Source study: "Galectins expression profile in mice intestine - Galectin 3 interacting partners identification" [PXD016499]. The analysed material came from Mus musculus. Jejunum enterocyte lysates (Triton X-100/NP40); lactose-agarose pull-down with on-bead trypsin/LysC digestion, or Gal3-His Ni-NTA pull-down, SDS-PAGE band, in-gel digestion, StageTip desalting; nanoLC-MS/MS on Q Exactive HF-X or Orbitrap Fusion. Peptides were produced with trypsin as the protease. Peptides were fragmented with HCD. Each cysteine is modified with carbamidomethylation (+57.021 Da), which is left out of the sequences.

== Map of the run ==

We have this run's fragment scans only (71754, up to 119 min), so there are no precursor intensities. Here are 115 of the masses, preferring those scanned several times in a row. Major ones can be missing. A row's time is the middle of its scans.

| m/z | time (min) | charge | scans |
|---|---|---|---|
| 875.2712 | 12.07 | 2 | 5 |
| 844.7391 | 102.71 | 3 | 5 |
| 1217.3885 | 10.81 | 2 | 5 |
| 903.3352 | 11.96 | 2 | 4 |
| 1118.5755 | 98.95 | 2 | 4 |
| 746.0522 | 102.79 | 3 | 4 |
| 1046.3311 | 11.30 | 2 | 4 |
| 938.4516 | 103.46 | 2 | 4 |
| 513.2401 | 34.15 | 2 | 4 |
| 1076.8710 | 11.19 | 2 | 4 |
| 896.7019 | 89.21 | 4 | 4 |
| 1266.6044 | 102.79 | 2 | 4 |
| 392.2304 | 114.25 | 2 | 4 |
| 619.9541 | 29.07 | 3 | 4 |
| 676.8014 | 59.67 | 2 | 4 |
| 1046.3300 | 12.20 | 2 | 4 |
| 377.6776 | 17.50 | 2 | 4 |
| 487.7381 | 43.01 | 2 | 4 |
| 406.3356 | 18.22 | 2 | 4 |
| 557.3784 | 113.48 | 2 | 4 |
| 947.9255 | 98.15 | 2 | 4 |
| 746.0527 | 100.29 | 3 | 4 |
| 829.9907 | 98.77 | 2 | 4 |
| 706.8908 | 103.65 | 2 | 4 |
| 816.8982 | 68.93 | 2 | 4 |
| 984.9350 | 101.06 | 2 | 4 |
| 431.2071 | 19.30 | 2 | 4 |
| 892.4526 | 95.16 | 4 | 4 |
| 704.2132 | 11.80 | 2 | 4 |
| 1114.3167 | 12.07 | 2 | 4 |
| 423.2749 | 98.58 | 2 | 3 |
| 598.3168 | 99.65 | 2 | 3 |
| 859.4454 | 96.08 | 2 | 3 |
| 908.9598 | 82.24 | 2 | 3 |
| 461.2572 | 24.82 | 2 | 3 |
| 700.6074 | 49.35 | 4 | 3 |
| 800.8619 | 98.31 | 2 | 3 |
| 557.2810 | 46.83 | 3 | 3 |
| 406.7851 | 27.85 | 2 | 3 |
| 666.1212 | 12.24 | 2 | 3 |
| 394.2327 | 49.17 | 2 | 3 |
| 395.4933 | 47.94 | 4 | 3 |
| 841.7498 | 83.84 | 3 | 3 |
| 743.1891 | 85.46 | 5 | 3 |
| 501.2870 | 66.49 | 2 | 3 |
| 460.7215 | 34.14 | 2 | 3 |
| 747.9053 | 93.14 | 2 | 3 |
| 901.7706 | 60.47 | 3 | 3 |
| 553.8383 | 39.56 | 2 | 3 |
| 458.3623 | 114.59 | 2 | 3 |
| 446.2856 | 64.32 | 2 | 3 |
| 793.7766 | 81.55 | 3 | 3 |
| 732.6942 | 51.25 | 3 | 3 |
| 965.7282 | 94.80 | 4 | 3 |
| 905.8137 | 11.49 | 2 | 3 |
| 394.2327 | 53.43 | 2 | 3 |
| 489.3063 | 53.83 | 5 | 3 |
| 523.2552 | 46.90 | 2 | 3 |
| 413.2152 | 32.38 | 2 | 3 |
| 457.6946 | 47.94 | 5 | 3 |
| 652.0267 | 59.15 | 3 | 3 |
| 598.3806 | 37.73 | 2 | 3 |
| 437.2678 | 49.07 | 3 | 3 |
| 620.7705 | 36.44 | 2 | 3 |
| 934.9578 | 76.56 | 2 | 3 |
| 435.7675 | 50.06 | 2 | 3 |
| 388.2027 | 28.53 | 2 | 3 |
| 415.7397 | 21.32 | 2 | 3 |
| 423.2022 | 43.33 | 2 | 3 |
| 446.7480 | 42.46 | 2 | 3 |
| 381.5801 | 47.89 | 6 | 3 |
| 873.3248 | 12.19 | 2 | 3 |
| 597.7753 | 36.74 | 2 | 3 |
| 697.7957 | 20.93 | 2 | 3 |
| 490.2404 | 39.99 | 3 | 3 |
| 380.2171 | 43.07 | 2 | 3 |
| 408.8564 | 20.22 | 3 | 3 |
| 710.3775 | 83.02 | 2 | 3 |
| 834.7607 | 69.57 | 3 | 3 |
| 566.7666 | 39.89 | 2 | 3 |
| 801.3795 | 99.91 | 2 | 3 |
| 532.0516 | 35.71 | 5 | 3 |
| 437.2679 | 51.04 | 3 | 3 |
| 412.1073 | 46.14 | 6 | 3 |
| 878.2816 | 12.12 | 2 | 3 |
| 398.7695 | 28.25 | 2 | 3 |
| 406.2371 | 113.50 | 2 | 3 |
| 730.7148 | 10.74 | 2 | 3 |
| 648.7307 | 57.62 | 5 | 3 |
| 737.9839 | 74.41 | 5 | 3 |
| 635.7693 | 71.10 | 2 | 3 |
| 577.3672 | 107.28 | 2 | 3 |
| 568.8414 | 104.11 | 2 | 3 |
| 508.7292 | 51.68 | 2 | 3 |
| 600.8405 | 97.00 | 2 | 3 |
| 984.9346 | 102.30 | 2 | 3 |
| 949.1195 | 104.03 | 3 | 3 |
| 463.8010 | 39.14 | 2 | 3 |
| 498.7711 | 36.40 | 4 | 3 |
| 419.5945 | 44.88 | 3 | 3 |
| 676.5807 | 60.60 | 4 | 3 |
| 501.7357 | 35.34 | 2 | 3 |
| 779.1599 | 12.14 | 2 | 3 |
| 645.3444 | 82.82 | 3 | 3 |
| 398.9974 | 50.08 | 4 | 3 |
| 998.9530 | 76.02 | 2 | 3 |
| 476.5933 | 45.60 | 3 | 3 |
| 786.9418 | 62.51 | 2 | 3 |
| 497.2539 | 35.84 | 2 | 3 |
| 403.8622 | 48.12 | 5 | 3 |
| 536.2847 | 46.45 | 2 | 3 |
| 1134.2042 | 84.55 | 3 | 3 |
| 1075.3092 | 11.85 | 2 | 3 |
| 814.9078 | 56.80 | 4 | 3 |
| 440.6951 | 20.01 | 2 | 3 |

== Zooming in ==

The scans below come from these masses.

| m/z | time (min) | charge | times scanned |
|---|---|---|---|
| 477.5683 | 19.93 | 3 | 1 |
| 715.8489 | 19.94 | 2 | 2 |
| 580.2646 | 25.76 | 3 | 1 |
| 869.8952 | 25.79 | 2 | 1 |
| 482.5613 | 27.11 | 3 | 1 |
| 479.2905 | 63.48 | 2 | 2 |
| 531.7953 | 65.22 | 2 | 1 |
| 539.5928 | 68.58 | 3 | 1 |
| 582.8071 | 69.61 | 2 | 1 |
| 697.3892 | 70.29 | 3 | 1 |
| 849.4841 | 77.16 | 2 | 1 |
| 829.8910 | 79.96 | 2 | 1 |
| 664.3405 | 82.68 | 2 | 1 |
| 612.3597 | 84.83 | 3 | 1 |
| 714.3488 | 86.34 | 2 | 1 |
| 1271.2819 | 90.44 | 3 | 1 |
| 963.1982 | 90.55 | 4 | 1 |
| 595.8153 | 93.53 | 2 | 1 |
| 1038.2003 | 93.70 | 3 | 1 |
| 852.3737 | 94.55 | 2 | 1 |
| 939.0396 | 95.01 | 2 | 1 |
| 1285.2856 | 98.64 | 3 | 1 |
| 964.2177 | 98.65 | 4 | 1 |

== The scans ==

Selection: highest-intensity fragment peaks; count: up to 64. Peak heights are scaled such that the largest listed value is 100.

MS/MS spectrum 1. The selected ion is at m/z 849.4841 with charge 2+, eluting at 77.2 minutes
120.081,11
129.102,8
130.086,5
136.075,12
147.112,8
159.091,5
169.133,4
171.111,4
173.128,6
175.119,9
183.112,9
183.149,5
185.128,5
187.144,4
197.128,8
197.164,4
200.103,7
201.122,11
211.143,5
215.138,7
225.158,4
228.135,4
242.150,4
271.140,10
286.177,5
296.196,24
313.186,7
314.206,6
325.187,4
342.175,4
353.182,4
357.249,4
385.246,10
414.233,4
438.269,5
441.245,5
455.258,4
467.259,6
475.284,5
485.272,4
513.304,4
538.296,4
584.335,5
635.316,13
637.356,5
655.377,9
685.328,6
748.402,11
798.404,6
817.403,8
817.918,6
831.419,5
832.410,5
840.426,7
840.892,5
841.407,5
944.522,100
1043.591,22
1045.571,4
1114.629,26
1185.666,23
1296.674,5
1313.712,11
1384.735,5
Match: VTLAQAAVPVLCGSALK
Posterior probability: 99%
Close rivals: none
Marked peaks:
120.081,11 <?>
129.102,8 <y1-H2O>
130.086,5 <y1-NH3>
136.075,12 <?>
147.112,8 <y1>
159.091,5 <?>
169.133,4 <internal VP-CO>
171.111,4 <internal AV>
173.128,6 <a2>
175.119,9 <?>
183.112,9 <b2-H2O>
183.149,5 <?>
185.128,5 <internal LA>
187.144,4 <internal TL-CO>
197.128,8 <internal VP>
197.164,4 <?>
200.103,7 <internal AQ>
201.122,11 <b2>
211.143,5 <?>
215.138,7 <internal TL>
225.158,4 <?>
228.135,4 <?>
242.150,4 <internal AAV>
271.140,10 <internal AQA>
286.177,5 <internal TLA>
296.196,24 <b3-H2O>
313.186,7 <internal LAQ>
314.206,6 <b3>
325.187,4 <?>
342.175,4 <internal AQAA>
353.182,4 <?>
357.249,4 <a4>
385.246,10 <b4>
414.233,4 <internal TLAQ>
438.269,5 <?>
441.245,5 <?>
455.258,4 <?>
467.259,6 <?>
475.284,5 <y5>
485.272,4 <?>
513.304,4 <b5>
538.296,4 <?>
584.335,5 <b6>
635.316,13 <y6>
637.356,5 <b7-H2O>
655.377,9 <b7>
685.328,6 <?>
748.402,11 <y7>
798.404,6 <?>
817.403,8 <?>
817.918,6 <?>
831.419,5 <?>
832.410,5 <?>
840.426,7 <?>
840.892,5 <?>
841.407,5 <?>
944.522,100 <y9>
1043.591,22 <y10>
1045.571,4 <?>
1114.629,26 <y11>
1185.666,23 <y12>
1296.674,5 <?>
1313.712,11 <y13>
1384.735,5 <?>

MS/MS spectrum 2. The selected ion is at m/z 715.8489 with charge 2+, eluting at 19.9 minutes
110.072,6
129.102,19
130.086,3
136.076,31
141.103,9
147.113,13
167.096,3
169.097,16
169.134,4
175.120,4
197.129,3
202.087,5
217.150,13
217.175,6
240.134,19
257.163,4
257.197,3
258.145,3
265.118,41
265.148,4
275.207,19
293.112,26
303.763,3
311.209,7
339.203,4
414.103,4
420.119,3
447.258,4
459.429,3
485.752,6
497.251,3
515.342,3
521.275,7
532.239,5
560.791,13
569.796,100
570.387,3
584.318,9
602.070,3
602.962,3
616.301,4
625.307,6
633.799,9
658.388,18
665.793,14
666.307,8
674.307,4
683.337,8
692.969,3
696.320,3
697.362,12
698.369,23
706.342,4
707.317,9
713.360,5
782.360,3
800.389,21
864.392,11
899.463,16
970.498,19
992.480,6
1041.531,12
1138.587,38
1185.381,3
Match: YEPAAVSEHGDKK
Posterior probability: 99%
Close rivals: none
Marked peaks:
110.072,6 <H immonium>
129.102,19 <y1-H2O>
130.086,3 <y1-NH3>
136.076,31 <Y immonium>
141.103,9 <internal PA-CO>
147.113,13 <y1>
167.096,3 <?>
169.097,16 <internal PA>
169.134,4 <?>
175.120,4 <?>
197.129,3 <?>
202.087,5 <?>
217.150,13 <?>
217.175,6 <?>
240.134,19 <internal PAA>
257.163,4 <?>
257.197,3 <y2-H2O>
258.145,3 <internal AVS>
265.118,41 <a2>
265.148,4 <?>
275.207,19 <y2>
293.112,26 <b2>
303.763,3 <?>
311.209,7 <?>
339.203,4 <internal PAAV>
414.103,4 <?>
420.119,3 <?>
447.258,4 <y4>
459.429,3 <?>
485.752,6 <y9 2+>
497.251,3 <?>
515.342,3 <?>
521.275,7 <y10 2+>
532.239,5 <b5>
560.791,13 <y11-H2O 2+>
569.796,100 <y11 2+>
570.387,3 <?>
584.318,9 <y5>
602.070,3 <?>
602.962,3 <?>
616.301,4 <?>
625.307,6 <y12-H2O 2+>
633.799,9 <b12-H2O 2+>
658.388,18 <?>
665.793,14 <?>
666.307,8 <?>
674.307,4 <?>
683.337,8 <?>
692.969,3 <?>
696.320,3 <?>
697.362,12 <?>
698.369,23 <?>
706.342,4 <?>
707.317,9 <?>
713.360,5 <y6>
782.360,3 <?>
800.389,21 <y7>
864.392,11 <?>
899.463,16 <y8>
970.498,19 <y9>
992.480,6 <?>
1041.531,12 <y10>
1138.587,38 <y11>
1185.381,3 <?>

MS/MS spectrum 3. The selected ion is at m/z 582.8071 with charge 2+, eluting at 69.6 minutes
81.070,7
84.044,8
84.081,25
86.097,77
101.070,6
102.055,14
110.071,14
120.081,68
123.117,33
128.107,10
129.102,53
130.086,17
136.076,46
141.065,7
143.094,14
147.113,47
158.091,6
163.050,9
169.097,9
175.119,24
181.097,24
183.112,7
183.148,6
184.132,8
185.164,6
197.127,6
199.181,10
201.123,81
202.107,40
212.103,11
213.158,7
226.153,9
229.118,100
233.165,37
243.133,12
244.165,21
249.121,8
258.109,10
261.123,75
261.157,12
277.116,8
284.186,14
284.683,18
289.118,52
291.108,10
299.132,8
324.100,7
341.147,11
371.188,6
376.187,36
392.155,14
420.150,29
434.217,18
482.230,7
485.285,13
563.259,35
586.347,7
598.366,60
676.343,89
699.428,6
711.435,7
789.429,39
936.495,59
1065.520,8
Match: VEFILEQMR
Posterior probability: 99%
Close rivals: none
Marked peaks:
81.070,7 <?>
84.044,8 <E-H2O immonium>
84.081,25 <?>
86.097,77 <L/I immonium>
101.070,6 <Q immonium>
102.055,14 <E immonium>
110.071,14 <?>
120.081,68 <F immonium>
123.117,33 <?>
128.107,10 <?>
129.102,53 <?>
130.086,17 <?>
136.076,46 <?>
141.065,7 <?>
143.094,14 <?>
147.113,47 <?>
158.091,6 <y1-NH3>
163.050,9 <?>
169.097,9 <?>
175.119,24 <y1>
181.097,24 <?>
183.112,7 <?>
183.148,6 <?>
184.132,8 <?>
185.164,6 <?>
197.127,6 <?>
199.181,10 <?>
201.123,81 <a2>
202.107,40 <?>
212.103,11 <?>
213.158,7 <?>
226.153,9 <?>
229.118,100 <b2>
233.165,37 <?>
243.133,12 <internal LE>
244.165,21 <?>
249.121,8 <internal EF-CO>
258.109,10 <internal EQ>
261.123,75 <?>
261.157,12 <?>
277.116,8 <internal EF>
284.186,14 <?>
284.683,18 <?>
289.118,52 <?>
291.108,10 <?>
299.132,8 <?>
324.100,7 <?>
341.147,11 <?>
371.188,6 <?>
376.187,36 <b3>
392.155,14 <?>
420.150,29 <?>
434.217,18 <y3>
482.230,7 <?>
485.285,13 <?>
563.259,35 <y4>
586.347,7 <?>
598.366,60 <?>
676.343,89 <y5>
699.428,6 <?>
711.435,7 <?>
789.429,39 <y6>
936.495,59 <y7>
1065.520,8 <?>

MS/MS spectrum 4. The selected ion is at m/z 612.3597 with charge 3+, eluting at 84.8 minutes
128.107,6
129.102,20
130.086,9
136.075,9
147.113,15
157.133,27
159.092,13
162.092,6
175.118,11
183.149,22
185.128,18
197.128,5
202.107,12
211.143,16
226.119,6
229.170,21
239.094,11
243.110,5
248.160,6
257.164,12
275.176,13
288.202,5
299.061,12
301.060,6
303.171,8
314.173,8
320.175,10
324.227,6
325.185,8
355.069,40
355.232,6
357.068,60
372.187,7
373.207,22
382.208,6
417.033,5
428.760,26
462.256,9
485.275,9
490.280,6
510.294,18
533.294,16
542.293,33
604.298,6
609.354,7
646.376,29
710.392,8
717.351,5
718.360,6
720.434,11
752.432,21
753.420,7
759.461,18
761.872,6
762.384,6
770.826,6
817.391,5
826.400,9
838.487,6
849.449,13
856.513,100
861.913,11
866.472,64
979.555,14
Match: KEGGLGPLNIPLLADVTK
Posterior probability: 99%
Close rivals: none
Marked peaks:
128.107,6 <?>
129.102,20 <y1-H2O>
130.086,9 <y1-NH3>
136.075,9 <?>
147.113,15 <y1>
157.133,27 <internal LA-CO>
159.092,13 <?>
162.092,6 <?>
175.118,11 <?>
183.149,22 <internal PL-CO>
185.128,18 <internal LA>
197.128,5 <?>
202.107,12 <?>
211.143,16 <internal PL>
226.119,6 <?>
229.170,21 <?>
239.094,11 <?>
243.110,5 <?>
248.160,6 <y2>
257.164,12 <?>
275.176,13 <?>
288.202,5 <?>
299.061,12 <?>
301.060,6 <?>
303.171,8 <?>
314.173,8 <?>
320.175,10 <b7 2+>
324.227,6 <internal IPL>
325.185,8 <internal PLN>
355.069,40 <?>
355.232,6 <?>
357.068,60 <?>
372.187,7 <b4>
373.207,22 <?>
382.208,6 <internal GPLN>
417.033,5 <?>
428.760,26 <y8 2+>
462.256,9 <y4>
485.275,9 <b5>
490.280,6 <b10 2+>
510.294,18 <internal PLLAD>
533.294,16 <y5>
542.293,33 <b6>
604.298,6 <?>
609.354,7 <?>
646.376,29 <y6>
710.392,8 <?>
717.351,5 <?>
718.360,6 <?>
720.434,11 <?>
752.432,21 <b8>
753.420,7 <?>
759.461,18 <y7>
761.872,6 <?>
762.384,6 <?>
770.826,6 <?>
817.391,5 <?>
826.400,9 <?>
838.487,6 <?>
849.449,13 <b9-NH3>
856.513,100 <y8>
861.913,11 <?>
866.472,64 <b9>
979.555,14 <b10>

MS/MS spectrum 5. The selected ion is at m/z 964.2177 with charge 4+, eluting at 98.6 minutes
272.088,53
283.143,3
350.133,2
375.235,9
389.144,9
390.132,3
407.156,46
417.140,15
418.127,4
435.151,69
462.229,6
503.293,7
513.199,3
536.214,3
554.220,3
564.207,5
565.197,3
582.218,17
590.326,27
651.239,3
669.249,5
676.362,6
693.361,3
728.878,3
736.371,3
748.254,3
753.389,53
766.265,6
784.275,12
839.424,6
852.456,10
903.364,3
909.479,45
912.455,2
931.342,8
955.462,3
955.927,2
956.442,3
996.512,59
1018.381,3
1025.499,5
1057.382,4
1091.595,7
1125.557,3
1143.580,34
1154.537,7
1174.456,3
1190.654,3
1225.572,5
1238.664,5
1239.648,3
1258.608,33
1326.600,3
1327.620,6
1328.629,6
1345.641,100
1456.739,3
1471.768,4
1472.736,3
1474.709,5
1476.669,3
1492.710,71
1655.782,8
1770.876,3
Match: none found

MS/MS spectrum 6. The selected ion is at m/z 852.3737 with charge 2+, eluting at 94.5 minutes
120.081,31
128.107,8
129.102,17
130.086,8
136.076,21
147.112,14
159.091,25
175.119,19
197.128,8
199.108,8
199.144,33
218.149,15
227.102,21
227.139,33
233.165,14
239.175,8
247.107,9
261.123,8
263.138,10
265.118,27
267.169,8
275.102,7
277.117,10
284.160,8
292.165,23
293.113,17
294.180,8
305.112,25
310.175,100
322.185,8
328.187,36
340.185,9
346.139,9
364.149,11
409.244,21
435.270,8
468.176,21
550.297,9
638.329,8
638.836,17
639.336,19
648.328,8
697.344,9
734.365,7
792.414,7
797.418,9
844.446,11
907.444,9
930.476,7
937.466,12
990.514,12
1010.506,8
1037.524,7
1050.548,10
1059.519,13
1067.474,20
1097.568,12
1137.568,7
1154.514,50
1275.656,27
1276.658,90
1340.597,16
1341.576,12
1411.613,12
Match: EYAWSCDLEDIFR
Posterior probability: 99%
Close rivals: none
Marked peaks:
120.081,31 <F immonium>
128.107,8 <?>
129.102,17 <?>
130.086,8 <?>
136.076,21 <Y immonium>
147.112,14 <?>
159.091,25 <W immonium>
175.119,19 <y1>
197.128,8 <?>
199.108,8 <?>
199.144,33 <?>
218.149,15 <?>
227.102,21 <?>
227.139,33 <?>
233.165,14 <?>
239.175,8 <?>
247.107,9 <?>
261.123,8 <?>
263.138,10 <?>
265.118,27 <a2>
267.169,8 <?>
275.102,7 <b2-H2O>
277.117,10 <?>
284.160,8 <?>
292.165,23 <?>
293.113,17 <b2>
294.180,8 <?>
305.112,25 <?>
310.175,100 <?>
322.185,8 <y2>
328.187,36 <?>
340.185,9 <?>
346.139,9 <b3-H2O>
364.149,11 <b3>
409.244,21 <?>
435.270,8 <y3>
468.176,21 <?>
550.297,9 <y4>
638.329,8 <?>
638.836,17 <?>
639.336,19 <?>
648.328,8 <?>
697.344,9 <?>
734.365,7 <?>
792.414,7 <y6>
797.418,9 <?>
844.446,11 <?>
907.444,9 <y7>
930.476,7 <?>
937.466,12 <?>
990.514,12 <?>
1010.506,8 <?>
1037.524,7 <?>
1050.548,10 <?>
1059.519,13 <?>
1067.474,20 <y8>
1097.568,12 <?>
1137.568,7 <?>
1154.514,50 <y9>
1275.656,27 <?>
1276.658,90 <?>
1340.597,16 <y10>
1341.576,12 <?>
1411.613,12 <y11>

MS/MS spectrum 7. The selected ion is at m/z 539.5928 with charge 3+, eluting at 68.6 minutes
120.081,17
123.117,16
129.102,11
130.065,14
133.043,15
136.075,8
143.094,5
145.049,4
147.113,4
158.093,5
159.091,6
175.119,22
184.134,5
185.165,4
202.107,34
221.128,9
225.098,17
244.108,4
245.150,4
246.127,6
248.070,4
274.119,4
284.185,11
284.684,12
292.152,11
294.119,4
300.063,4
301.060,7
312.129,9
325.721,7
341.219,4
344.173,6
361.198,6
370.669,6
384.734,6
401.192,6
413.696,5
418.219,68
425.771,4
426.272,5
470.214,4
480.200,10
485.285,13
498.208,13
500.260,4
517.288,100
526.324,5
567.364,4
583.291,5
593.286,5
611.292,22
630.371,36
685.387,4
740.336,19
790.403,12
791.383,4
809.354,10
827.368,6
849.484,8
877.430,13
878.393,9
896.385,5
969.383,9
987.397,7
Match: SHSWLESCIVGWR
Posterior probability: 99%
Close rivals: none
Marked peaks:
120.081,17 <?>
123.117,16 <?>
129.102,11 <?>
130.065,14 <?>
133.043,15 <C(cam) immonium>
136.075,8 <?>
143.094,5 <?>
145.049,4 <?>
147.113,4 <?>
158.093,5 <y1-NH3>
159.091,6 <W immonium>
175.119,22 <y1>
184.134,5 <?>
185.165,4 <?>
202.107,34 <?>
221.128,9 <?>
225.098,17 <b2>
244.108,4 <internal GW>
245.150,4 <?>
246.127,6 <?>
248.070,4 <internal SC>
274.119,4 <internal SW>
284.185,11 <?>
284.684,12 <?>
292.152,11 <?>
294.119,4 <b3-H2O>
300.063,4 <?>
301.060,7 <?>
312.129,9 <b3>
325.721,7 <?>
341.219,4 <?>
344.173,6 <y2-NH3>
361.198,6 <y2>
370.669,6 <b6 2+>
384.734,6 <?>
401.192,6 <y3-NH3>
413.696,5 <?>
418.219,68 <y3>
425.771,4 <?>
426.272,5 <?>
470.214,4 <a4>
480.200,10 <b4-H2O>
485.285,13 <?>
498.208,13 <b4>
500.260,4 <y4-NH3>
517.288,100 <y4>
526.324,5 <?>
567.364,4 <?>
583.291,5 <?>
593.286,5 <b5-H2O>
611.292,22 <b5>
630.371,36 <y5>
685.387,4 <?>
740.336,19 <b6>
790.403,12 <y6>
791.383,4 <?>
809.354,10 <b7-H2O>
827.368,6 <b7>
849.484,8 <?>
877.430,13 <y7>
878.393,9 <?>
896.385,5 <?>
969.383,9 <b8-H2O>
987.397,7 <b8>

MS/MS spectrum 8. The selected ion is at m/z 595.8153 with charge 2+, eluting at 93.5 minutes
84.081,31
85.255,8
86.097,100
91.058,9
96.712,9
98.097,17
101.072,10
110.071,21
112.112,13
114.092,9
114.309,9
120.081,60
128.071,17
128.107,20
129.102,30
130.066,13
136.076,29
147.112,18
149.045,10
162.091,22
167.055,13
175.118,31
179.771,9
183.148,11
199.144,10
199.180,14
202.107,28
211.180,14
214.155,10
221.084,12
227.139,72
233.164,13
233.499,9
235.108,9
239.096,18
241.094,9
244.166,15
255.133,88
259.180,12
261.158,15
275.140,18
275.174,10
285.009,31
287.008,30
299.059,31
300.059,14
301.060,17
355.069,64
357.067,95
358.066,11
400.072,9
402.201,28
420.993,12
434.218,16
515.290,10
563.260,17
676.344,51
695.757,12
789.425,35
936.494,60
Against scan 3, the neutral mass is about 26.02 Da heavier. The peaks in common include scan 3's y1, y3, y4, y5, y6 and y7. Moved by the same mass: scan 3's b2 to 255.133, b3 to 402.201.
Match: (+26.02)-VEFILEQMR
Posterior probability: 85%
Close rivals: none
Marked peaks:
84.081,31 <?>
85.255,8 <?>
86.097,100 <L/I immonium>
91.058,9 <?>
96.712,9 <?>
98.097,17 <a1>
101.072,10 <Q immonium>
110.071,21 <?>
112.112,13 <?>
114.092,9 <?>
114.309,9 <?>
120.081,60 <F immonium>
128.071,17 <?>
128.107,20 <?>
129.102,30 <?>
130.066,13 <?>
136.076,29 <?>
147.112,18 <?>
149.045,10 <?>
162.091,22 <?>
167.055,13 <?>
175.118,31 <y1>
179.771,9 <?>
183.148,11 <?>
199.144,10 <?>
199.180,14 <?>
202.107,28 <?>
211.180,14 <?>
214.155,10 <?>
221.084,12 <?>
227.139,72 <a2>
233.164,13 <internal FI-CO>
233.499,9 <?>
235.108,9 <?>
239.096,18 <?>
241.094,9 <?>
244.166,15 <?>
255.133,88 <b2>
259.180,12 <?>
261.158,15 <internal FI>
275.140,18 <?>
275.174,10 <?>
285.009,31 <?>
287.008,30 <?>
299.059,31 <?>
300.059,14 <?>
301.060,17 <?>
355.069,64 <?>
357.067,95 <?>
358.066,11 <?>
400.072,9 <?>
402.201,28 <b3>
420.993,12 <?>
434.218,16 <y3>
515.290,10 <b4>
563.260,17 <y4>
676.344,51 <y5>
695.757,12 <?>
789.425,35 <y6>
936.494,60 <y7>

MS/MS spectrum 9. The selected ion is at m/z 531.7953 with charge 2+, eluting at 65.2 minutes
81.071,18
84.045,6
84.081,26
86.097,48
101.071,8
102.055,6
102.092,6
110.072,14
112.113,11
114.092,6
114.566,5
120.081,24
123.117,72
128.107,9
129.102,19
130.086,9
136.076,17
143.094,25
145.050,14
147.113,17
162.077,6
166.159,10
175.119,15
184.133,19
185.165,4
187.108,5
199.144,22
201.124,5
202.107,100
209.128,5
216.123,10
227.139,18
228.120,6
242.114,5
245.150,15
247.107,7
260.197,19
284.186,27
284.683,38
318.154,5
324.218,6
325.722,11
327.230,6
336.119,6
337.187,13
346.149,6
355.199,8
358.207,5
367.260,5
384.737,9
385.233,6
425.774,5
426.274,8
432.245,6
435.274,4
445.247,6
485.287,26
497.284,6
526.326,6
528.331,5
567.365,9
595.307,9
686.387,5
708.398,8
Match: (+26.02)-ISQLYGDLK
Posterior probability: 85%
Close rivals: none
Marked peaks:
81.071,18 <?>
84.045,6 <Q-NH3 immonium>
84.081,26 <K-NH3 immonium>
86.097,48 <L/I immonium>
101.071,8 <Q immonium>
102.055,6 <?>
102.092,6 <?>
110.072,14 <?>
112.113,11 <a1>
114.092,6 <?>
114.566,5 <?>
120.081,24 <?>
123.117,72 <?>
128.107,9 <?>
129.102,19 <y1-H2O>
130.086,9 <y1-NH3>
136.076,17 <Y immonium>
143.094,25 <?>
145.050,14 <?>
147.113,17 <y1>
162.077,6 <?>
166.159,10 <?>
175.119,15 <?>
184.133,19 <?>
185.165,4 <?>
187.108,5 <?>
199.144,22 <a2>
201.124,5 <?>
202.107,100 <?>
209.128,5 <b2-H2O>
216.123,10 <?>
227.139,18 <b2>
228.120,6 <?>
242.114,5 <?>
245.150,15 <?>
247.107,7 <?>
260.197,19 <y2>
284.186,27 <?>
284.683,38 <?>
318.154,5 <?>
324.218,6 <?>
325.722,11 <?>
327.230,6 <?>
336.119,6 <internal YGD>
337.187,13 <b3-H2O>
346.149,6 <?>
355.199,8 <b3>
358.207,5 <?>
367.260,5 <?>
384.737,9 <?>
385.233,6 <?>
425.774,5 <?>
426.274,8 <?>
432.245,6 <y4>
435.274,4 <?>
445.247,6 <?>
485.287,26 <?>
497.284,6 <?>
526.326,6 <?>
528.331,5 <?>
567.365,9 <?>
595.307,9 <y5>
686.387,5 <?>
708.398,8 <y6>

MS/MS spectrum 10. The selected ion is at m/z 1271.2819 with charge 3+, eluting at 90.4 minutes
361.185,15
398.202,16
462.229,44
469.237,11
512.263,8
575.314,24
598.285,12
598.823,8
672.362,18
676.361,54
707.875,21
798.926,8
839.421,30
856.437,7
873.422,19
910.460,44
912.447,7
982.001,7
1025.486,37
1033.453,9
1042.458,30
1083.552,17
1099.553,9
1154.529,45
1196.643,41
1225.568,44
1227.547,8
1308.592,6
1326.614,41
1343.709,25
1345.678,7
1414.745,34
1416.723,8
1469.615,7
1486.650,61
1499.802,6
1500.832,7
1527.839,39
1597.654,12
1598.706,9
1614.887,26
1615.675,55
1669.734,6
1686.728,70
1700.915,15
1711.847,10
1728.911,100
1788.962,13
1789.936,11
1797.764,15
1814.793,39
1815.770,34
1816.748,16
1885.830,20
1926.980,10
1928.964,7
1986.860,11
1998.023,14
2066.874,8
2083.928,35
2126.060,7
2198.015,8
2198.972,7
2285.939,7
Match: AMASINERPIIFALSNPTAQAECTAEDAYTLTEGR
Posterior probability: 99%
Close rivals: none
Marked peaks:
361.185,15 <y3>
398.202,16 <internal PTAQ>
462.229,44 <y4>
469.237,11 <internal PTAQA>
512.263,8 <?>
575.314,24 <y5>
598.285,12 <internal PTAQAE>
598.823,8 <b11 2+>
672.362,18 <b12 2+>
676.361,54 <y6>
707.875,21 <b13 2+>
798.926,8 <b15-H2O 2+>
839.421,30 <y7>
856.437,7 <b16-NH3 2+>
873.422,19 <b8>
910.460,44 <y8>
912.447,7 <?>
982.001,7 <?>
1025.486,37 <y9>
1033.453,9 <y19-H2O 2+>
1042.458,30 <y19 2+>
1083.552,17 <b10>
1099.553,9 <?>
1154.529,45 <y10>
1196.643,41 <b11>
1225.568,44 <y11>
1227.547,8 <?>
1308.592,6 <y24 2+>
1326.614,41 <y12>
1343.709,25 <b12>
1345.678,7 <?>
1414.745,34 <b13>
1416.723,8 <?>
1469.615,7 <y13-NH3>
1486.650,61 <y13>
1499.802,6 <?>
1500.832,7 <?>
1527.839,39 <b14>
1597.654,12 <y14-H2O>
1598.706,9 <?>
1614.887,26 <b15>
1615.675,55 <y14>
1669.734,6 <?>
1686.728,70 <y15>
1700.915,15 <a16>
1711.847,10 <?>
1728.911,100 <b16>
1788.962,13 <?>
1789.936,11 <?>
1797.764,15 <y16-NH3>
1814.793,39 <y16>
1815.770,34 <?>
1816.748,16 <?>
1885.830,20 <y17>
1926.980,10 <b18>
1928.964,7 <?>
1986.860,11 <y18>
1998.023,14 <b19>
2066.874,8 <y19-NH3>
2083.928,35 <y19>
2126.060,7 <?>
2198.015,8 <?>
2198.972,7 <?>
2285.939,7 <?>

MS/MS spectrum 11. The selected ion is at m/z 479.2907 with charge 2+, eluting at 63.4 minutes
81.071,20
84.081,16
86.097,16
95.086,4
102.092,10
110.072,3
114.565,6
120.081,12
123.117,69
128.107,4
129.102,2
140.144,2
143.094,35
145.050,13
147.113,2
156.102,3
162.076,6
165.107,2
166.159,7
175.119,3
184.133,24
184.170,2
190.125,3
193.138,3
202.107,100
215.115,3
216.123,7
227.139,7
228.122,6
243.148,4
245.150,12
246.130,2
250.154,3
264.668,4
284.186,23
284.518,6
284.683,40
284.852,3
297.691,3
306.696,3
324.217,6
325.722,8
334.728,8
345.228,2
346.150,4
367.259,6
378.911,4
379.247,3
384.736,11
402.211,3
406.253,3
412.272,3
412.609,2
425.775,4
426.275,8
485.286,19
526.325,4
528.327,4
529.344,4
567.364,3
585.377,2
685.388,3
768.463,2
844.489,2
Match: none found

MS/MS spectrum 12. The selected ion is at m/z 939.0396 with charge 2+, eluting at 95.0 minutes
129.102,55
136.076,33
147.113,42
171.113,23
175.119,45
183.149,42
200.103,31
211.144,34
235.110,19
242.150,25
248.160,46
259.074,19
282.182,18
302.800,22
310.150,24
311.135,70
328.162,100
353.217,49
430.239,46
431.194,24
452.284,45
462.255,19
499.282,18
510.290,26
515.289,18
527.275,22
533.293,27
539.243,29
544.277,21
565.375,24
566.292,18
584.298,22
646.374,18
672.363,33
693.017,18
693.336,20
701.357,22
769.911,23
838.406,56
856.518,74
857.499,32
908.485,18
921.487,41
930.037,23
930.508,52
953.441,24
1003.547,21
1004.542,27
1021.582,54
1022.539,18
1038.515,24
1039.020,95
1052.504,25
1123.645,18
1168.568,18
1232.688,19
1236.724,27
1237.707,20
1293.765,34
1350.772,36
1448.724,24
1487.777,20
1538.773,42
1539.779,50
Match: no peptide assigned

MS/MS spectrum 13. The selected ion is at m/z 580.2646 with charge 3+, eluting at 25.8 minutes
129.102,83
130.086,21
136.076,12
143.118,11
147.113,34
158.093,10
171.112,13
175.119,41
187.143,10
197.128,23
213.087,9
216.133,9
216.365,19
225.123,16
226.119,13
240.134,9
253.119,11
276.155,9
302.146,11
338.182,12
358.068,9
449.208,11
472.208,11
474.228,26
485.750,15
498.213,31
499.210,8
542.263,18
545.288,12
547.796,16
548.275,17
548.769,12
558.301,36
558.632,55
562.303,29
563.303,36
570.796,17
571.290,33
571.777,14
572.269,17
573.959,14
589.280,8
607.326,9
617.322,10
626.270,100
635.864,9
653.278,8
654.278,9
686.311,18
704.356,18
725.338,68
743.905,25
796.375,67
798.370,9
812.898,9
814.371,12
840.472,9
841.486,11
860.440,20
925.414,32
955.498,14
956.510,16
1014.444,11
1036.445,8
Match: GSSKNPDQEAVQCYR
Posterior probability: 99%
Close rivals: none
Marked peaks:
129.102,83 <?>
130.086,21 <?>
136.076,12 <Y immonium>
143.118,11 <?>
147.113,34 <?>
158.093,10 <y1-NH3>
171.112,13 <?>
175.119,41 <y1>
187.143,10 <?>
197.128,23 <?>
213.087,9 <?>
216.133,9 <?>
216.365,19 <?>
225.123,16 <?>
226.119,13 <?>
240.134,9 <?>
253.119,11 <?>
276.155,9 <?>
302.146,11 <?>
338.182,12 <y2>
358.068,9 <?>
449.208,11 <?>
472.208,11 <b9 2+>
474.228,26 <b5>
485.750,15 <?>
498.213,31 <y3>
499.210,8 <b10-NH3 2+>
542.263,18 <?>
545.288,12 <?>
547.796,16 <?>
548.275,17 <?>
548.769,12 <?>
558.301,36 <?>
558.632,55 <?>
562.303,29 <?>
563.303,36 <?>
570.796,17 <?>
571.290,33 <b6>
571.777,14 <?>
572.269,17 <?>
573.959,14 <?>
589.280,8 <?>
607.326,9 <?>
617.322,10 <?>
626.270,100 <y4>
635.864,9 <?>
653.278,8 <?>
654.278,9 <?>
686.311,18 <b7>
704.356,18 <?>
725.338,68 <y5>
743.905,25 <?>
796.375,67 <y6>
798.370,9 <?>
812.898,9 <?>
814.371,12 <b8>
840.472,9 <?>
841.486,11 <?>
860.440,20 <?>
925.414,32 <y7>
955.498,14 <?>
956.510,16 <?>
1014.444,11 <b10>
1036.445,8 <y8-NH3>

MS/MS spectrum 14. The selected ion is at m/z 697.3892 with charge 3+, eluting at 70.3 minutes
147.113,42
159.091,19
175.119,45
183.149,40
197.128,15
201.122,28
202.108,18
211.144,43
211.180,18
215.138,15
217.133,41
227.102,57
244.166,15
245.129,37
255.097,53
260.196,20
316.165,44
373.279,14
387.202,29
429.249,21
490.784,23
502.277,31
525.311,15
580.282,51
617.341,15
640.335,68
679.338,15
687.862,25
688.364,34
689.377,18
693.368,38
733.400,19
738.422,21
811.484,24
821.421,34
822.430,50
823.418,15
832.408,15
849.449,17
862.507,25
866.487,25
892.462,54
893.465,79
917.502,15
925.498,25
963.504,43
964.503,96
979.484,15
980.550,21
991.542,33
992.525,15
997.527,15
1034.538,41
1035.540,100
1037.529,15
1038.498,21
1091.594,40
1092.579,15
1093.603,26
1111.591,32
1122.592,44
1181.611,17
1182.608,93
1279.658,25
Match: (+42.01)-RFGVPVIADGGIQNVGHIAK
Posterior probability: 35%
Close rivals: none
Marked peaks:
147.113,42 <y1>
159.091,19 <?>
175.119,45 <?>
183.149,40 <?>
197.128,15 <?>
201.122,28 <y2-NH3>
202.108,18 <b3 2+>
211.144,43 <?>
211.180,18 <?>
215.138,15 <?>
217.133,41 <?>
227.102,57 <?>
244.166,15 <?>
245.129,37 <?>
255.097,53 <?>
260.196,20 <?>
316.165,44 <?>
373.279,14 <?>
387.202,29 <?>
429.249,21 <?>
490.784,23 <?>
502.277,31 <b4>
525.311,15 <y5>
580.282,51 <?>
617.341,15 <?>
640.335,68 <y13 2+>
679.338,15 <?>
687.862,25 <?>
688.364,34 <y14-NH3 2+>
689.377,18 <?>
693.368,38 <?>
733.400,19 <?>
738.422,21 <y7>
811.484,24 <b7>
821.421,34 <?>
822.430,50 <?>
823.418,15 <?>
832.408,15 <?>
849.449,17 <y8-NH3>
862.507,25 <?>
866.487,25 <y8>
892.462,54 <?>
893.465,79 <?>
917.502,15 <?>
925.498,25 <?>
963.504,43 <b19-H2O 2+>
964.503,96 <?>
979.484,15 <?>
980.550,21 <?>
991.542,33 <?>
992.525,15 <?>
997.527,15 <b9>
1034.538,41 <?>
1035.540,100 <?>
1037.529,15 <b10-NH3>
1038.498,21 <?>
1091.594,40 <?>
1092.579,15 <?>
1093.603,26 <y11>
1111.591,32 <b11>
1122.592,44 <?>
1181.611,17 <?>
1182.608,93 <?>
1279.658,25 <y13>

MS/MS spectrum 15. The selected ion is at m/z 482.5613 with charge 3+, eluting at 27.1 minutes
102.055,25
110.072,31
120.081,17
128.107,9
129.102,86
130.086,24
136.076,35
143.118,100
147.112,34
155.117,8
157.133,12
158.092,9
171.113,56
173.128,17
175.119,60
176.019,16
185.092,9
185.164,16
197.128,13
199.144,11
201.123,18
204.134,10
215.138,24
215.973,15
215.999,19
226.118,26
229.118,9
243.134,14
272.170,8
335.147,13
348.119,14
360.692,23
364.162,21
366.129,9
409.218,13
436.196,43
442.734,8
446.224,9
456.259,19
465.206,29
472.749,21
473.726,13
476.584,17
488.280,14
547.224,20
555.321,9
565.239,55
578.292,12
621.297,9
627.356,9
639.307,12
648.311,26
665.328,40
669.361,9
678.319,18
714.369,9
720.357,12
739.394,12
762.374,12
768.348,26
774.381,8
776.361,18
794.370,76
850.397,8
Match: ISHATEELETCR
Posterior probability: 99%
Close rivals: none
Marked peaks:
102.055,25 <E immonium>
110.072,31 <H immonium>
120.081,17 <?>
128.107,9 <?>
129.102,86 <?>
130.086,24 <?>
136.076,35 <?>
143.118,100 <?>
147.112,34 <?>
155.117,8 <?>
157.133,12 <?>
158.092,9 <y1-NH3>
171.113,56 <?>
173.128,17 <a2>
175.119,60 <y1>
176.019,16 <?>
185.092,9 <?>
185.164,16 <?>
197.128,13 <?>
199.144,11 <?>
201.123,18 <b2>
204.134,10 <?>
215.138,24 <?>
215.973,15 <?>
215.999,19 <?>
226.118,26 <?>
229.118,9 <?>
243.134,14 <?>
272.170,8 <?>
335.147,13 <y2>
348.119,14 <?>
360.692,23 <?>
364.162,21 <?>
366.129,9 <?>
409.218,13 <b4>
436.196,43 <y3>
442.734,8 <?>
446.224,9 <?>
456.259,19 <?>
465.206,29 <?>
472.749,21 <?>
473.726,13 <?>
476.584,17 <?>
488.280,14 <?>
547.224,20 <y4-H2O>
555.321,9 <?>
565.239,55 <y4>
578.292,12 <?>
621.297,9 <b6-H2O>
627.356,9 <?>
639.307,12 <b6>
648.311,26 <?>
665.328,40 <?>
669.361,9 <?>
678.319,18 <y5>
714.369,9 <?>
720.357,12 <?>
739.394,12 <?>
762.374,12 <?>
768.348,26 <b7>
774.381,8 <?>
776.361,18 <?>
794.370,76 <?>
850.397,8 <?>

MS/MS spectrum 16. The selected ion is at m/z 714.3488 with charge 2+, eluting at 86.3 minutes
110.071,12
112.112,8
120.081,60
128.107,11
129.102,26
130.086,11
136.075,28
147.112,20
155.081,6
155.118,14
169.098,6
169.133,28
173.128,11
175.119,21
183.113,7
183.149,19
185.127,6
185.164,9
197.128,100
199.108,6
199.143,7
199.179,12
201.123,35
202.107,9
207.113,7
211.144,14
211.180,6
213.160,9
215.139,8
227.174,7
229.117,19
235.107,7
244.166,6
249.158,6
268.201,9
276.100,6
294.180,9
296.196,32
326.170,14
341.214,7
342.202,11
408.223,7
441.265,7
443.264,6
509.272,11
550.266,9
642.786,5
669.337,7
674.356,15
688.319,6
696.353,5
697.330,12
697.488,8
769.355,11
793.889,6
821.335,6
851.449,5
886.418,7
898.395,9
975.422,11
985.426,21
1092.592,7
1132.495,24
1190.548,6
Match: (+26.02)-LGVFSEMETNFK
Posterior probability: 85%
Close rivals: none
Marked peaks:
110.071,12 <?>
112.112,8 <a1>
120.081,60 <F immonium>
128.107,11 <?>
129.102,26 <y1-H2O>
130.086,11 <y1-NH3>
136.075,28 <?>
147.112,20 <y1>
155.081,6 <?>
155.118,14 <?>
169.098,6 <?>
169.133,28 <a2>
173.128,11 <?>
175.119,21 <?>
183.113,7 <?>
183.149,19 <?>
185.127,6 <?>
185.164,9 <?>
197.128,100 <b2>
199.108,6 <?>
199.143,7 <?>
199.179,12 <?>
201.123,35 <?>
202.107,9 <?>
207.113,7 <internal FS-CO>
211.144,14 <?>
211.180,6 <?>
213.160,9 <?>
215.139,8 <?>
227.174,7 <?>
229.117,19 <?>
235.107,7 <internal FS>
244.166,6 <?>
249.158,6 <?>
268.201,9 <a3>
276.100,6 <?>
294.180,9 <y2>
296.196,32 <b3>
326.170,14 <?>
341.214,7 <?>
342.202,11 <?>
408.223,7 <y3>
441.265,7 <?>
443.264,6 <b4>
509.272,11 <y4>
550.266,9 <?>
642.786,5 <?>
669.337,7 <?>
674.356,15 <?>
688.319,6 <?>
696.353,5 <?>
697.330,12 <?>
697.488,8 <?>
769.355,11 <y6>
793.889,6 <?>
821.335,6 <?>
851.449,5 <?>
886.418,7 <?>
898.395,9 <y7>
975.422,11 <?>
985.426,21 <y8>
1092.592,7 <?>
1132.495,24 <y9>
1190.548,6 <?>

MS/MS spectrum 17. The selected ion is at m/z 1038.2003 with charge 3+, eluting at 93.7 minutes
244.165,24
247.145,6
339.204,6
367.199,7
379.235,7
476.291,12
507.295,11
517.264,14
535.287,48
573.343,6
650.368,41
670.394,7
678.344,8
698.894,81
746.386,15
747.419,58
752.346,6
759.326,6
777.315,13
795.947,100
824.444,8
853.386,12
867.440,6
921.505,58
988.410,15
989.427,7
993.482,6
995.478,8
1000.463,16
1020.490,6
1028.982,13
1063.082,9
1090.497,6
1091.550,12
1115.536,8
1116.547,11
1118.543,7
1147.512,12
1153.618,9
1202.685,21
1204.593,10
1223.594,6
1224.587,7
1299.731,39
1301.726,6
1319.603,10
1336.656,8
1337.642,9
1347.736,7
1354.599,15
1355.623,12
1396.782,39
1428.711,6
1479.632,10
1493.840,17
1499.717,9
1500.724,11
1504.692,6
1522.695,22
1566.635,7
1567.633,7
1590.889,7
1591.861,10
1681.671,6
Match: DLFGPCSPNPPTAPAPPPPPALPPPLSGEPK
Posterior probability: 90%
Close rivals: none
Marked peaks:
244.165,24 <y2>
247.145,6 <?>
339.204,6 <?>
367.199,7 <internal PPTA>
379.235,7 <internal PPAL>
476.291,12 <?>
507.295,11 <?>
517.264,14 <y5>
535.287,48 <internal PPTAPA>
573.343,6 <?>
650.368,41 <y13 2+>
670.394,7 <?>
678.344,8 <?>
698.894,81 <y14 2+>
746.386,15 <?>
747.419,58 <y15 2+>
752.346,6 <?>
759.326,6 <?>
777.315,13 <b7>
795.947,100 <y16 2+>
824.444,8 <y8>
853.386,12 <?>
867.440,6 <?>
921.505,58 <y9>
988.410,15 <b9>
989.427,7 <?>
993.482,6 <?>
995.478,8 <?>
1000.463,16 <?>
1020.490,6 <?>
1028.982,13 <?>
1063.082,9 <y22 2+>
1090.497,6 <?>
1091.550,12 <?>
1115.536,8 <?>
1116.547,11 <?>
1118.543,7 <?>
1147.512,12 <?>
1153.618,9 <?>
1202.685,21 <y12>
1204.593,10 <?>
1223.594,6 <?>
1224.587,7 <?>
1299.731,39 <y13>
1301.726,6 <?>
1319.603,10 <?>
1336.656,8 <?>
1337.642,9 <?>
1347.736,7 <?>
1354.599,15 <b13>
1355.623,12 <?>
1396.782,39 <y14>
1428.711,6 <?>
1479.632,10 <?>
1493.840,17 <y15>
1499.717,9 <?>
1500.724,11 <?>
1504.692,6 <b15-H2O>
1522.695,22 <b15>
1566.635,7 <?>
1567.633,7 <?>
1590.889,7 <y16>
1591.861,10 <?>
1681.671,6 <?>

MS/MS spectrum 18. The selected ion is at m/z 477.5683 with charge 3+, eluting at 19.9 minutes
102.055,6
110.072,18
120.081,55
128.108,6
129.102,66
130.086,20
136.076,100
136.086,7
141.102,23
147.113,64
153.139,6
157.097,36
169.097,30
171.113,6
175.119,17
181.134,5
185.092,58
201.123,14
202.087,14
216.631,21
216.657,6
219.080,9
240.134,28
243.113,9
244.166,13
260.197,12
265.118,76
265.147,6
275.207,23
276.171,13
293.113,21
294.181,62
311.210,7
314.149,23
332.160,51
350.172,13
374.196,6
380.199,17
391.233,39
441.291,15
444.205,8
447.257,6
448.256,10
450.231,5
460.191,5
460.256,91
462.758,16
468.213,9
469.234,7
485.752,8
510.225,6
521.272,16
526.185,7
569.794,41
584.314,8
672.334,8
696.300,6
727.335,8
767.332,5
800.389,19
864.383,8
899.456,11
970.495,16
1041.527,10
Same neutral mass as scan 2, in a different charge state and at about the same time. Shared peaks include that scan's y5, y7, y8, y9, y9 2+, y10, y10 2+ and y11 2+.
Match: YEPAAVSEHGDKK
Posterior probability: 99%
Close rivals: none
Marked peaks:
102.055,6 <E immonium>
110.072,18 <H immonium>
120.081,55 <?>
128.108,6 <?>
129.102,66 <y1-H2O>
130.086,20 <y1-NH3>
136.076,100 <Y immonium>
136.086,7 <?>
141.102,23 <?>
147.113,64 <y1>
153.139,6 <?>
157.097,36 <?>
169.097,30 <?>
171.113,6 <?>
175.119,17 <?>
181.134,5 <?>
185.092,58 <?>
201.123,14 <?>
202.087,14 <?>
216.631,21 <?>
216.657,6 <?>
219.080,9 <?>
240.134,28 <internal PAA>
243.113,9 <?>
244.166,13 <?>
260.197,12 <?>
265.118,76 <a2>
265.147,6 <?>
275.207,23 <y2>
276.171,13 <?>
293.113,21 <b2>
294.181,62 <?>
311.210,7 <?>
314.149,23 <?>
332.160,51 <?>
350.172,13 <?>
374.196,6 <?>
380.199,17 <y11 3+>
391.233,39 <?>
441.291,15 <?>
444.205,8 <?>
447.257,6 <y4>
448.256,10 <?>
450.231,5 <y8 2+>
460.191,5 <?>
460.256,91 <?>
462.758,16 <?>
468.213,9 <?>
469.234,7 <?>
485.752,8 <y9 2+>
510.225,6 <?>
521.272,16 <y10 2+>
526.185,7 <?>
569.794,41 <y11 2+>
584.314,8 <y5>
672.334,8 <?>
696.300,6 <?>
727.335,8 <?>
767.332,5 <?>
800.389,19 <y7>
864.383,8 <?>
899.456,11 <y8>
970.495,16 <y9>
1041.527,10 <y10>

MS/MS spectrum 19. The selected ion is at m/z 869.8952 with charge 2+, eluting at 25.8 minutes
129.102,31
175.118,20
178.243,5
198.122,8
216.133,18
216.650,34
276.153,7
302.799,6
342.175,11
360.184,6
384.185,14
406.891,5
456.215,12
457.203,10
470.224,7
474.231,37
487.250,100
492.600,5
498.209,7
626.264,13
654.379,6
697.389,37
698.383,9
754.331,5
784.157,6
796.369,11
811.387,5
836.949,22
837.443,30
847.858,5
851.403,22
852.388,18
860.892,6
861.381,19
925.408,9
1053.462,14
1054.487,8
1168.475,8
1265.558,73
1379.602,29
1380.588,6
The same neutral mass as scan 13, in a different charge state and at about the same time. The peaks in common include scan 13's b5, y1, y3, y4, y6 and y7.
Match: GSSKNPDQEAVQCYR
Posterior probability: 99%
Close rivals: none
Marked peaks:
129.102,31 <?>
175.118,20 <y1>
178.243,5 <?>
198.122,8 <?>
216.133,18 <?>
216.650,34 <?>
276.153,7 <?>
302.799,6 <?>
342.175,11 <b4-H2O>
360.184,6 <b4>
384.185,14 <?>
406.891,5 <?>
456.215,12 <b5-H2O>
457.203,10 <b5-NH3>
470.224,7 <?>
474.231,37 <b5>
487.250,100 <?>
492.600,5 <?>
498.209,7 <y3>
626.264,13 <y4>
654.379,6 <?>
697.389,37 <?>
698.383,9 <?>
754.331,5 <y12 2+>
784.157,6 <?>
796.369,11 <y6>
811.387,5 <?>
836.949,22 <?>
837.443,30 <?>
847.858,5 <?>
851.403,22 <?>
852.388,18 <?>
860.892,6 <prec-H2O 2+>
861.381,19 <prec-NH3 2+>
925.408,9 <y7>
1053.462,14 <y8>
1054.487,8 <?>
1168.475,8 <y9>
1265.558,73 <y10>
1379.602,29 <y11>
1380.588,6 <?>

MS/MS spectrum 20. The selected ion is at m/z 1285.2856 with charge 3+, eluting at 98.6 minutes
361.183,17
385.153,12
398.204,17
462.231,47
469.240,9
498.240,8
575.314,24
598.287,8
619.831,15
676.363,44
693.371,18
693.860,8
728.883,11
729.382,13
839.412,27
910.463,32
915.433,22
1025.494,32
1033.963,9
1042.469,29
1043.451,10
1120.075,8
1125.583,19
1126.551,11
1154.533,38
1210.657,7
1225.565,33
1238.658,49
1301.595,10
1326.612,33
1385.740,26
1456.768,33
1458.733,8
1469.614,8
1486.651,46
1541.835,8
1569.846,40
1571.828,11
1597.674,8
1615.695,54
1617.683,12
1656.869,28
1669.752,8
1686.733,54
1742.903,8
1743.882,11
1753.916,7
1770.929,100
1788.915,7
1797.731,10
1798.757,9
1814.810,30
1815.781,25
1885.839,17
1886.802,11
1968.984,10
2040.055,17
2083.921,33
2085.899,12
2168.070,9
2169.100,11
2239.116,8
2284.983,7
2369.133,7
Match: no reliable match

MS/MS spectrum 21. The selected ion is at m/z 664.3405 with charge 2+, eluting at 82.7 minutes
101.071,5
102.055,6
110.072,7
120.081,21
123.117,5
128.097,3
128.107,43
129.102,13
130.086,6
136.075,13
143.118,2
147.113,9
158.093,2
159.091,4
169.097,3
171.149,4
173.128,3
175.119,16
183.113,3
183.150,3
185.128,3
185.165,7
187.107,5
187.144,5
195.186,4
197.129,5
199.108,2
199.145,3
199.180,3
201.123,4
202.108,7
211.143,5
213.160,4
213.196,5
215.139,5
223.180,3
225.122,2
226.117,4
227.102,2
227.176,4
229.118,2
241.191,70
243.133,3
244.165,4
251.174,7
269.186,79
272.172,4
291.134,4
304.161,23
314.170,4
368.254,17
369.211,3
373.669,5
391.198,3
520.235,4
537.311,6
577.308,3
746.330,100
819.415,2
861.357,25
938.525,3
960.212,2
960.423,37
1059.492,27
Match: (+42.01)-LLVVDPETDER
Posterior probability: 80%
Close rivals: none
Marked peaks:
101.071,5 <?>
102.055,6 <E immonium>
110.072,7 <?>
120.081,21 <?>
123.117,5 <?>
128.097,3 <?>
128.107,43 <a1>
129.102,13 <?>
130.086,6 <?>
136.075,13 <?>
143.118,2 <?>
147.113,9 <?>
158.093,2 <y1-NH3>
159.091,4 <?>
169.097,3 <?>
171.149,4 <internal VV-CO>
173.128,3 <?>
175.119,16 <y1>
183.113,3 <?>
183.150,3 <?>
185.128,3 <?>
185.165,7 <internal LV-CO>
187.107,5 <?>
187.144,5 <?>
195.186,4 <?>
197.129,5 <?>
199.108,2 <internal PE-CO>
199.145,3 <internal VV>
199.180,3 <?>
201.123,4 <?>
202.108,7 <?>
211.143,5 <?>
213.160,4 <internal LV>
213.196,5 <?>
215.139,5 <?>
223.180,3 <?>
225.122,2 <?>
226.117,4 <?>
227.102,2 <internal PE>
227.176,4 <?>
229.118,2 <?>
241.191,70 <a2>
243.133,3 <?>
244.165,4 <?>
251.174,7 <b2-H2O>
269.186,79 <b2>
272.172,4 <?>
291.134,4 <?>
304.161,23 <y2>
314.170,4 <internal VVD>
368.254,17 <b3>
369.211,3 <?>
373.669,5 <y6 2+>
391.198,3 <?>
520.235,4 <y4>
537.311,6 <?>
577.308,3 <?>
746.330,100 <y6>
819.415,2 <?>
861.357,25 <y7>
938.525,3 <?>
960.212,2 <?>
960.423,37 <y8>
1059.492,27 <y9>

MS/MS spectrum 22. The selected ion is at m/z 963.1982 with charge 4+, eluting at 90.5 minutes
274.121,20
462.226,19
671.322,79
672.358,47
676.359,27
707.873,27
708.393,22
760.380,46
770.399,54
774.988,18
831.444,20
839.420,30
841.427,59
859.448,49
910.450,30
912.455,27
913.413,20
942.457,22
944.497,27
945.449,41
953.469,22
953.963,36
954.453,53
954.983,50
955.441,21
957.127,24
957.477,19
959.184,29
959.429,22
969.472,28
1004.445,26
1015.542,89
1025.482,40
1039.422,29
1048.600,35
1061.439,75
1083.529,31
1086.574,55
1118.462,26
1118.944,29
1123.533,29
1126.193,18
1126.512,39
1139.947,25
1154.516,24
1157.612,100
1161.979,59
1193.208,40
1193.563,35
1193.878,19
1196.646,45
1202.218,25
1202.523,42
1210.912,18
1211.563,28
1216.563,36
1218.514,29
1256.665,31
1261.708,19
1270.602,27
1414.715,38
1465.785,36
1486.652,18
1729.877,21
Match: AMASINERPIIFALSNPTAQAECTAEDAYTLTEGR with a calcium ion in place of two protons (+37.947 Da) (unlocalised)
Posterior probability: 40%
Close rivals: none
Marked peaks:
274.121,20 <b3>
462.226,19 <y4>
671.322,79 <?>
672.358,47 <b12 2+>
676.359,27 <y6>
707.873,27 <b13 2+>
708.393,22 <?>
760.380,46 <?>
770.399,54 <?>
774.988,18 <?>
831.444,20 <?>
839.420,30 <y7>
841.427,59 <?>
859.448,49 <?>
910.450,30 <y8>
912.455,27 <?>
913.413,20 <?>
942.457,22 <?>
944.497,27 <?>
945.449,41 <?>
953.469,22 <b9-NH3>
953.963,36 <?>
954.453,53 <?>
954.983,50 <?>
955.441,21 <?>
957.127,24 <?>
957.477,19 <?>
959.184,29 <?>
959.429,22 <?>
969.472,28 <?>
1004.445,26 <?>
1015.542,89 <?>
1025.482,40 <y9>
1039.422,29 <?>
1048.600,35 <?>
1061.439,75 <y19 2+>
1083.529,31 <?>
1086.574,55 <?>
1118.462,26 <y20 2+>
1118.944,29 <?>
1123.533,29 <?>
1126.193,18 <y30 3+>
1126.512,39 <?>
1139.947,25 <?>
1154.516,24 <y10>
1157.612,100 <?>
1161.979,59 <y21 2+>
1193.208,40 <?>
1193.563,35 <?>
1193.878,19 <?>
1196.646,45 <b11>
1202.218,25 <?>
1202.523,42 <?>
1210.912,18 <?>
1211.563,28 <?>
1216.563,36 <y33 3+>
1218.514,29 <y22 2+>
1256.665,31 <?>
1261.708,19 <?>
1270.602,27 <?>
1414.715,38 <?>
1465.785,36 <?>
1486.652,18 <y13>
1729.877,21 <?>

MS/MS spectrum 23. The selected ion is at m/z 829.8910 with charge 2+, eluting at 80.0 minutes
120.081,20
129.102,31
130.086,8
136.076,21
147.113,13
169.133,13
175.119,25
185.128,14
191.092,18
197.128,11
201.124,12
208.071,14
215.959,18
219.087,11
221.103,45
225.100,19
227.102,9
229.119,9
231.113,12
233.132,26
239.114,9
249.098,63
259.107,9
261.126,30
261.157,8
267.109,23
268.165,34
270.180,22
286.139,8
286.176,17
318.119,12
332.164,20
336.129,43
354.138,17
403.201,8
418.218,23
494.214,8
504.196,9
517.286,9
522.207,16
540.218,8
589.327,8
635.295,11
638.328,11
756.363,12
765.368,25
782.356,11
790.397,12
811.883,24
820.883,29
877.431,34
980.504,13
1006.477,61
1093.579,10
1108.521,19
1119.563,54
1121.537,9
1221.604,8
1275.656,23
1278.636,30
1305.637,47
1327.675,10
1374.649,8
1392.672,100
Relative to scan 7, the neutral mass is about 42.01 Da heavier. The peaks in common include scan 7's y1, y3, y4, y6 and y7. Shifted by that mass: scan 7's b2 to 267.109, b3 to 354.138, b4 to 540.218, b6 to 782.356.
Match: (+42.01)-SHSWLESCIVGWR
Posterior probability: 90%
Close rivals: none
Marked peaks:
120.081,20 <?>
129.102,31 <?>
130.086,8 <?>
136.076,21 <?>
147.113,13 <?>
169.133,13 <?>
175.119,25 <y1>
185.128,14 <?>
191.092,18 <?>
197.128,11 <?>
201.124,12 <?>
208.071,14 <?>
215.959,18 <?>
219.087,11 <?>
221.103,45 <?>
225.100,19 <internal HS>
227.102,9 <?>
229.119,9 <?>
231.113,12 <?>
233.132,26 <?>
239.114,9 <a2>
249.098,63 <b2-H2O>
259.107,9 <?>
261.126,30 <?>
261.157,8 <?>
267.109,23 <b2>
268.165,34 <?>
270.180,22 <internal IVG>
286.139,8 <?>
286.176,17 <?>
318.119,12 <?>
332.164,20 <?>
336.129,43 <b3-H2O>
354.138,17 <b3>
403.201,8 <?>
418.218,23 <y3>
494.214,8 <?>
504.196,9 <?>
517.286,9 <y4>
522.207,16 <b4-H2O>
540.218,8 <b4>
589.327,8 <?>
635.295,11 <b5-H2O>
638.328,11 <?>
756.363,12 <y12-H2O 2+>
765.368,25 <y12 2+>
782.356,11 <b6>
790.397,12 <y6>
811.883,24 <?>
820.883,29 <prec-H2O 2+>
877.431,34 <y7>
980.504,13 <?>
1006.477,61 <y8>
1093.579,10 <?>
1108.521,19 <?>
1119.563,54 <y9>
1121.537,9 <?>
1221.604,8 <?>
1275.656,23 <?>
1278.636,30 <?>
1305.637,47 <y10>
1327.675,10 <?>
1374.649,8 <y11-H2O>
1392.672,100 <y11>

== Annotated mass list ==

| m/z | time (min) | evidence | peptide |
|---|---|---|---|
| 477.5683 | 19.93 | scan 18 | YEPAAVSEHGDKK |
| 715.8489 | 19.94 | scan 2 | YEPAAVSEHGDKK |
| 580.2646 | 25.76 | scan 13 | GSSKNPDQEAVQCYR |
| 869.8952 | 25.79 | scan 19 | GSSKNPDQEAVQCYR |
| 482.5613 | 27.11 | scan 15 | ISHATEELETCR |
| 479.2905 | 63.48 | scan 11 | unlabelled |
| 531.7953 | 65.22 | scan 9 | (+26.02)-ISQLYGDLK |
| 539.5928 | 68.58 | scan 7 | SHSWLESCIVGWR |
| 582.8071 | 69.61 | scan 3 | VEFILEQMR |
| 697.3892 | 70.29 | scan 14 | (+42.01)-RFGVPVIADGGIQNVGHIAK (only a guess) |
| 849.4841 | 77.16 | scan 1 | VTLAQAAVPVLCGSALK |
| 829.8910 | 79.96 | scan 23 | (+42.01)-SHSWLESCIVGWR |
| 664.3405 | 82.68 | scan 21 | (+42.01)-LLVVDPETDER (uncertain) |
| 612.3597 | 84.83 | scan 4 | KEGGLGPLNIPLLADVTK |
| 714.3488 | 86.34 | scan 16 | (+26.02)-LGVFSEMETNFK |
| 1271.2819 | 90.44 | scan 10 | AMASINERPIIFALSNPTAQAECTAEDAYTLTEGR |
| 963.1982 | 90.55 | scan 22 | AMASINERPIIFALSNPTAQAECTAEDAYTLTEGR + a calcium ion in place of two protons (+37.947 Da) (site open) (only a guess) |
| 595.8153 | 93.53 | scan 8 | (+26.02)-VEFILEQMR |
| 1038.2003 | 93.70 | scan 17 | DLFGPCSPNPPTAPAPPPPPALPPPLSGEPK |
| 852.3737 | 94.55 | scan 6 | EYAWSCDLEDIFR |
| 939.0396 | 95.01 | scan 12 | unlabelled |
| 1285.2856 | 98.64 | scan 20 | unlabelled |
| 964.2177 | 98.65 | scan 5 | unlabelled |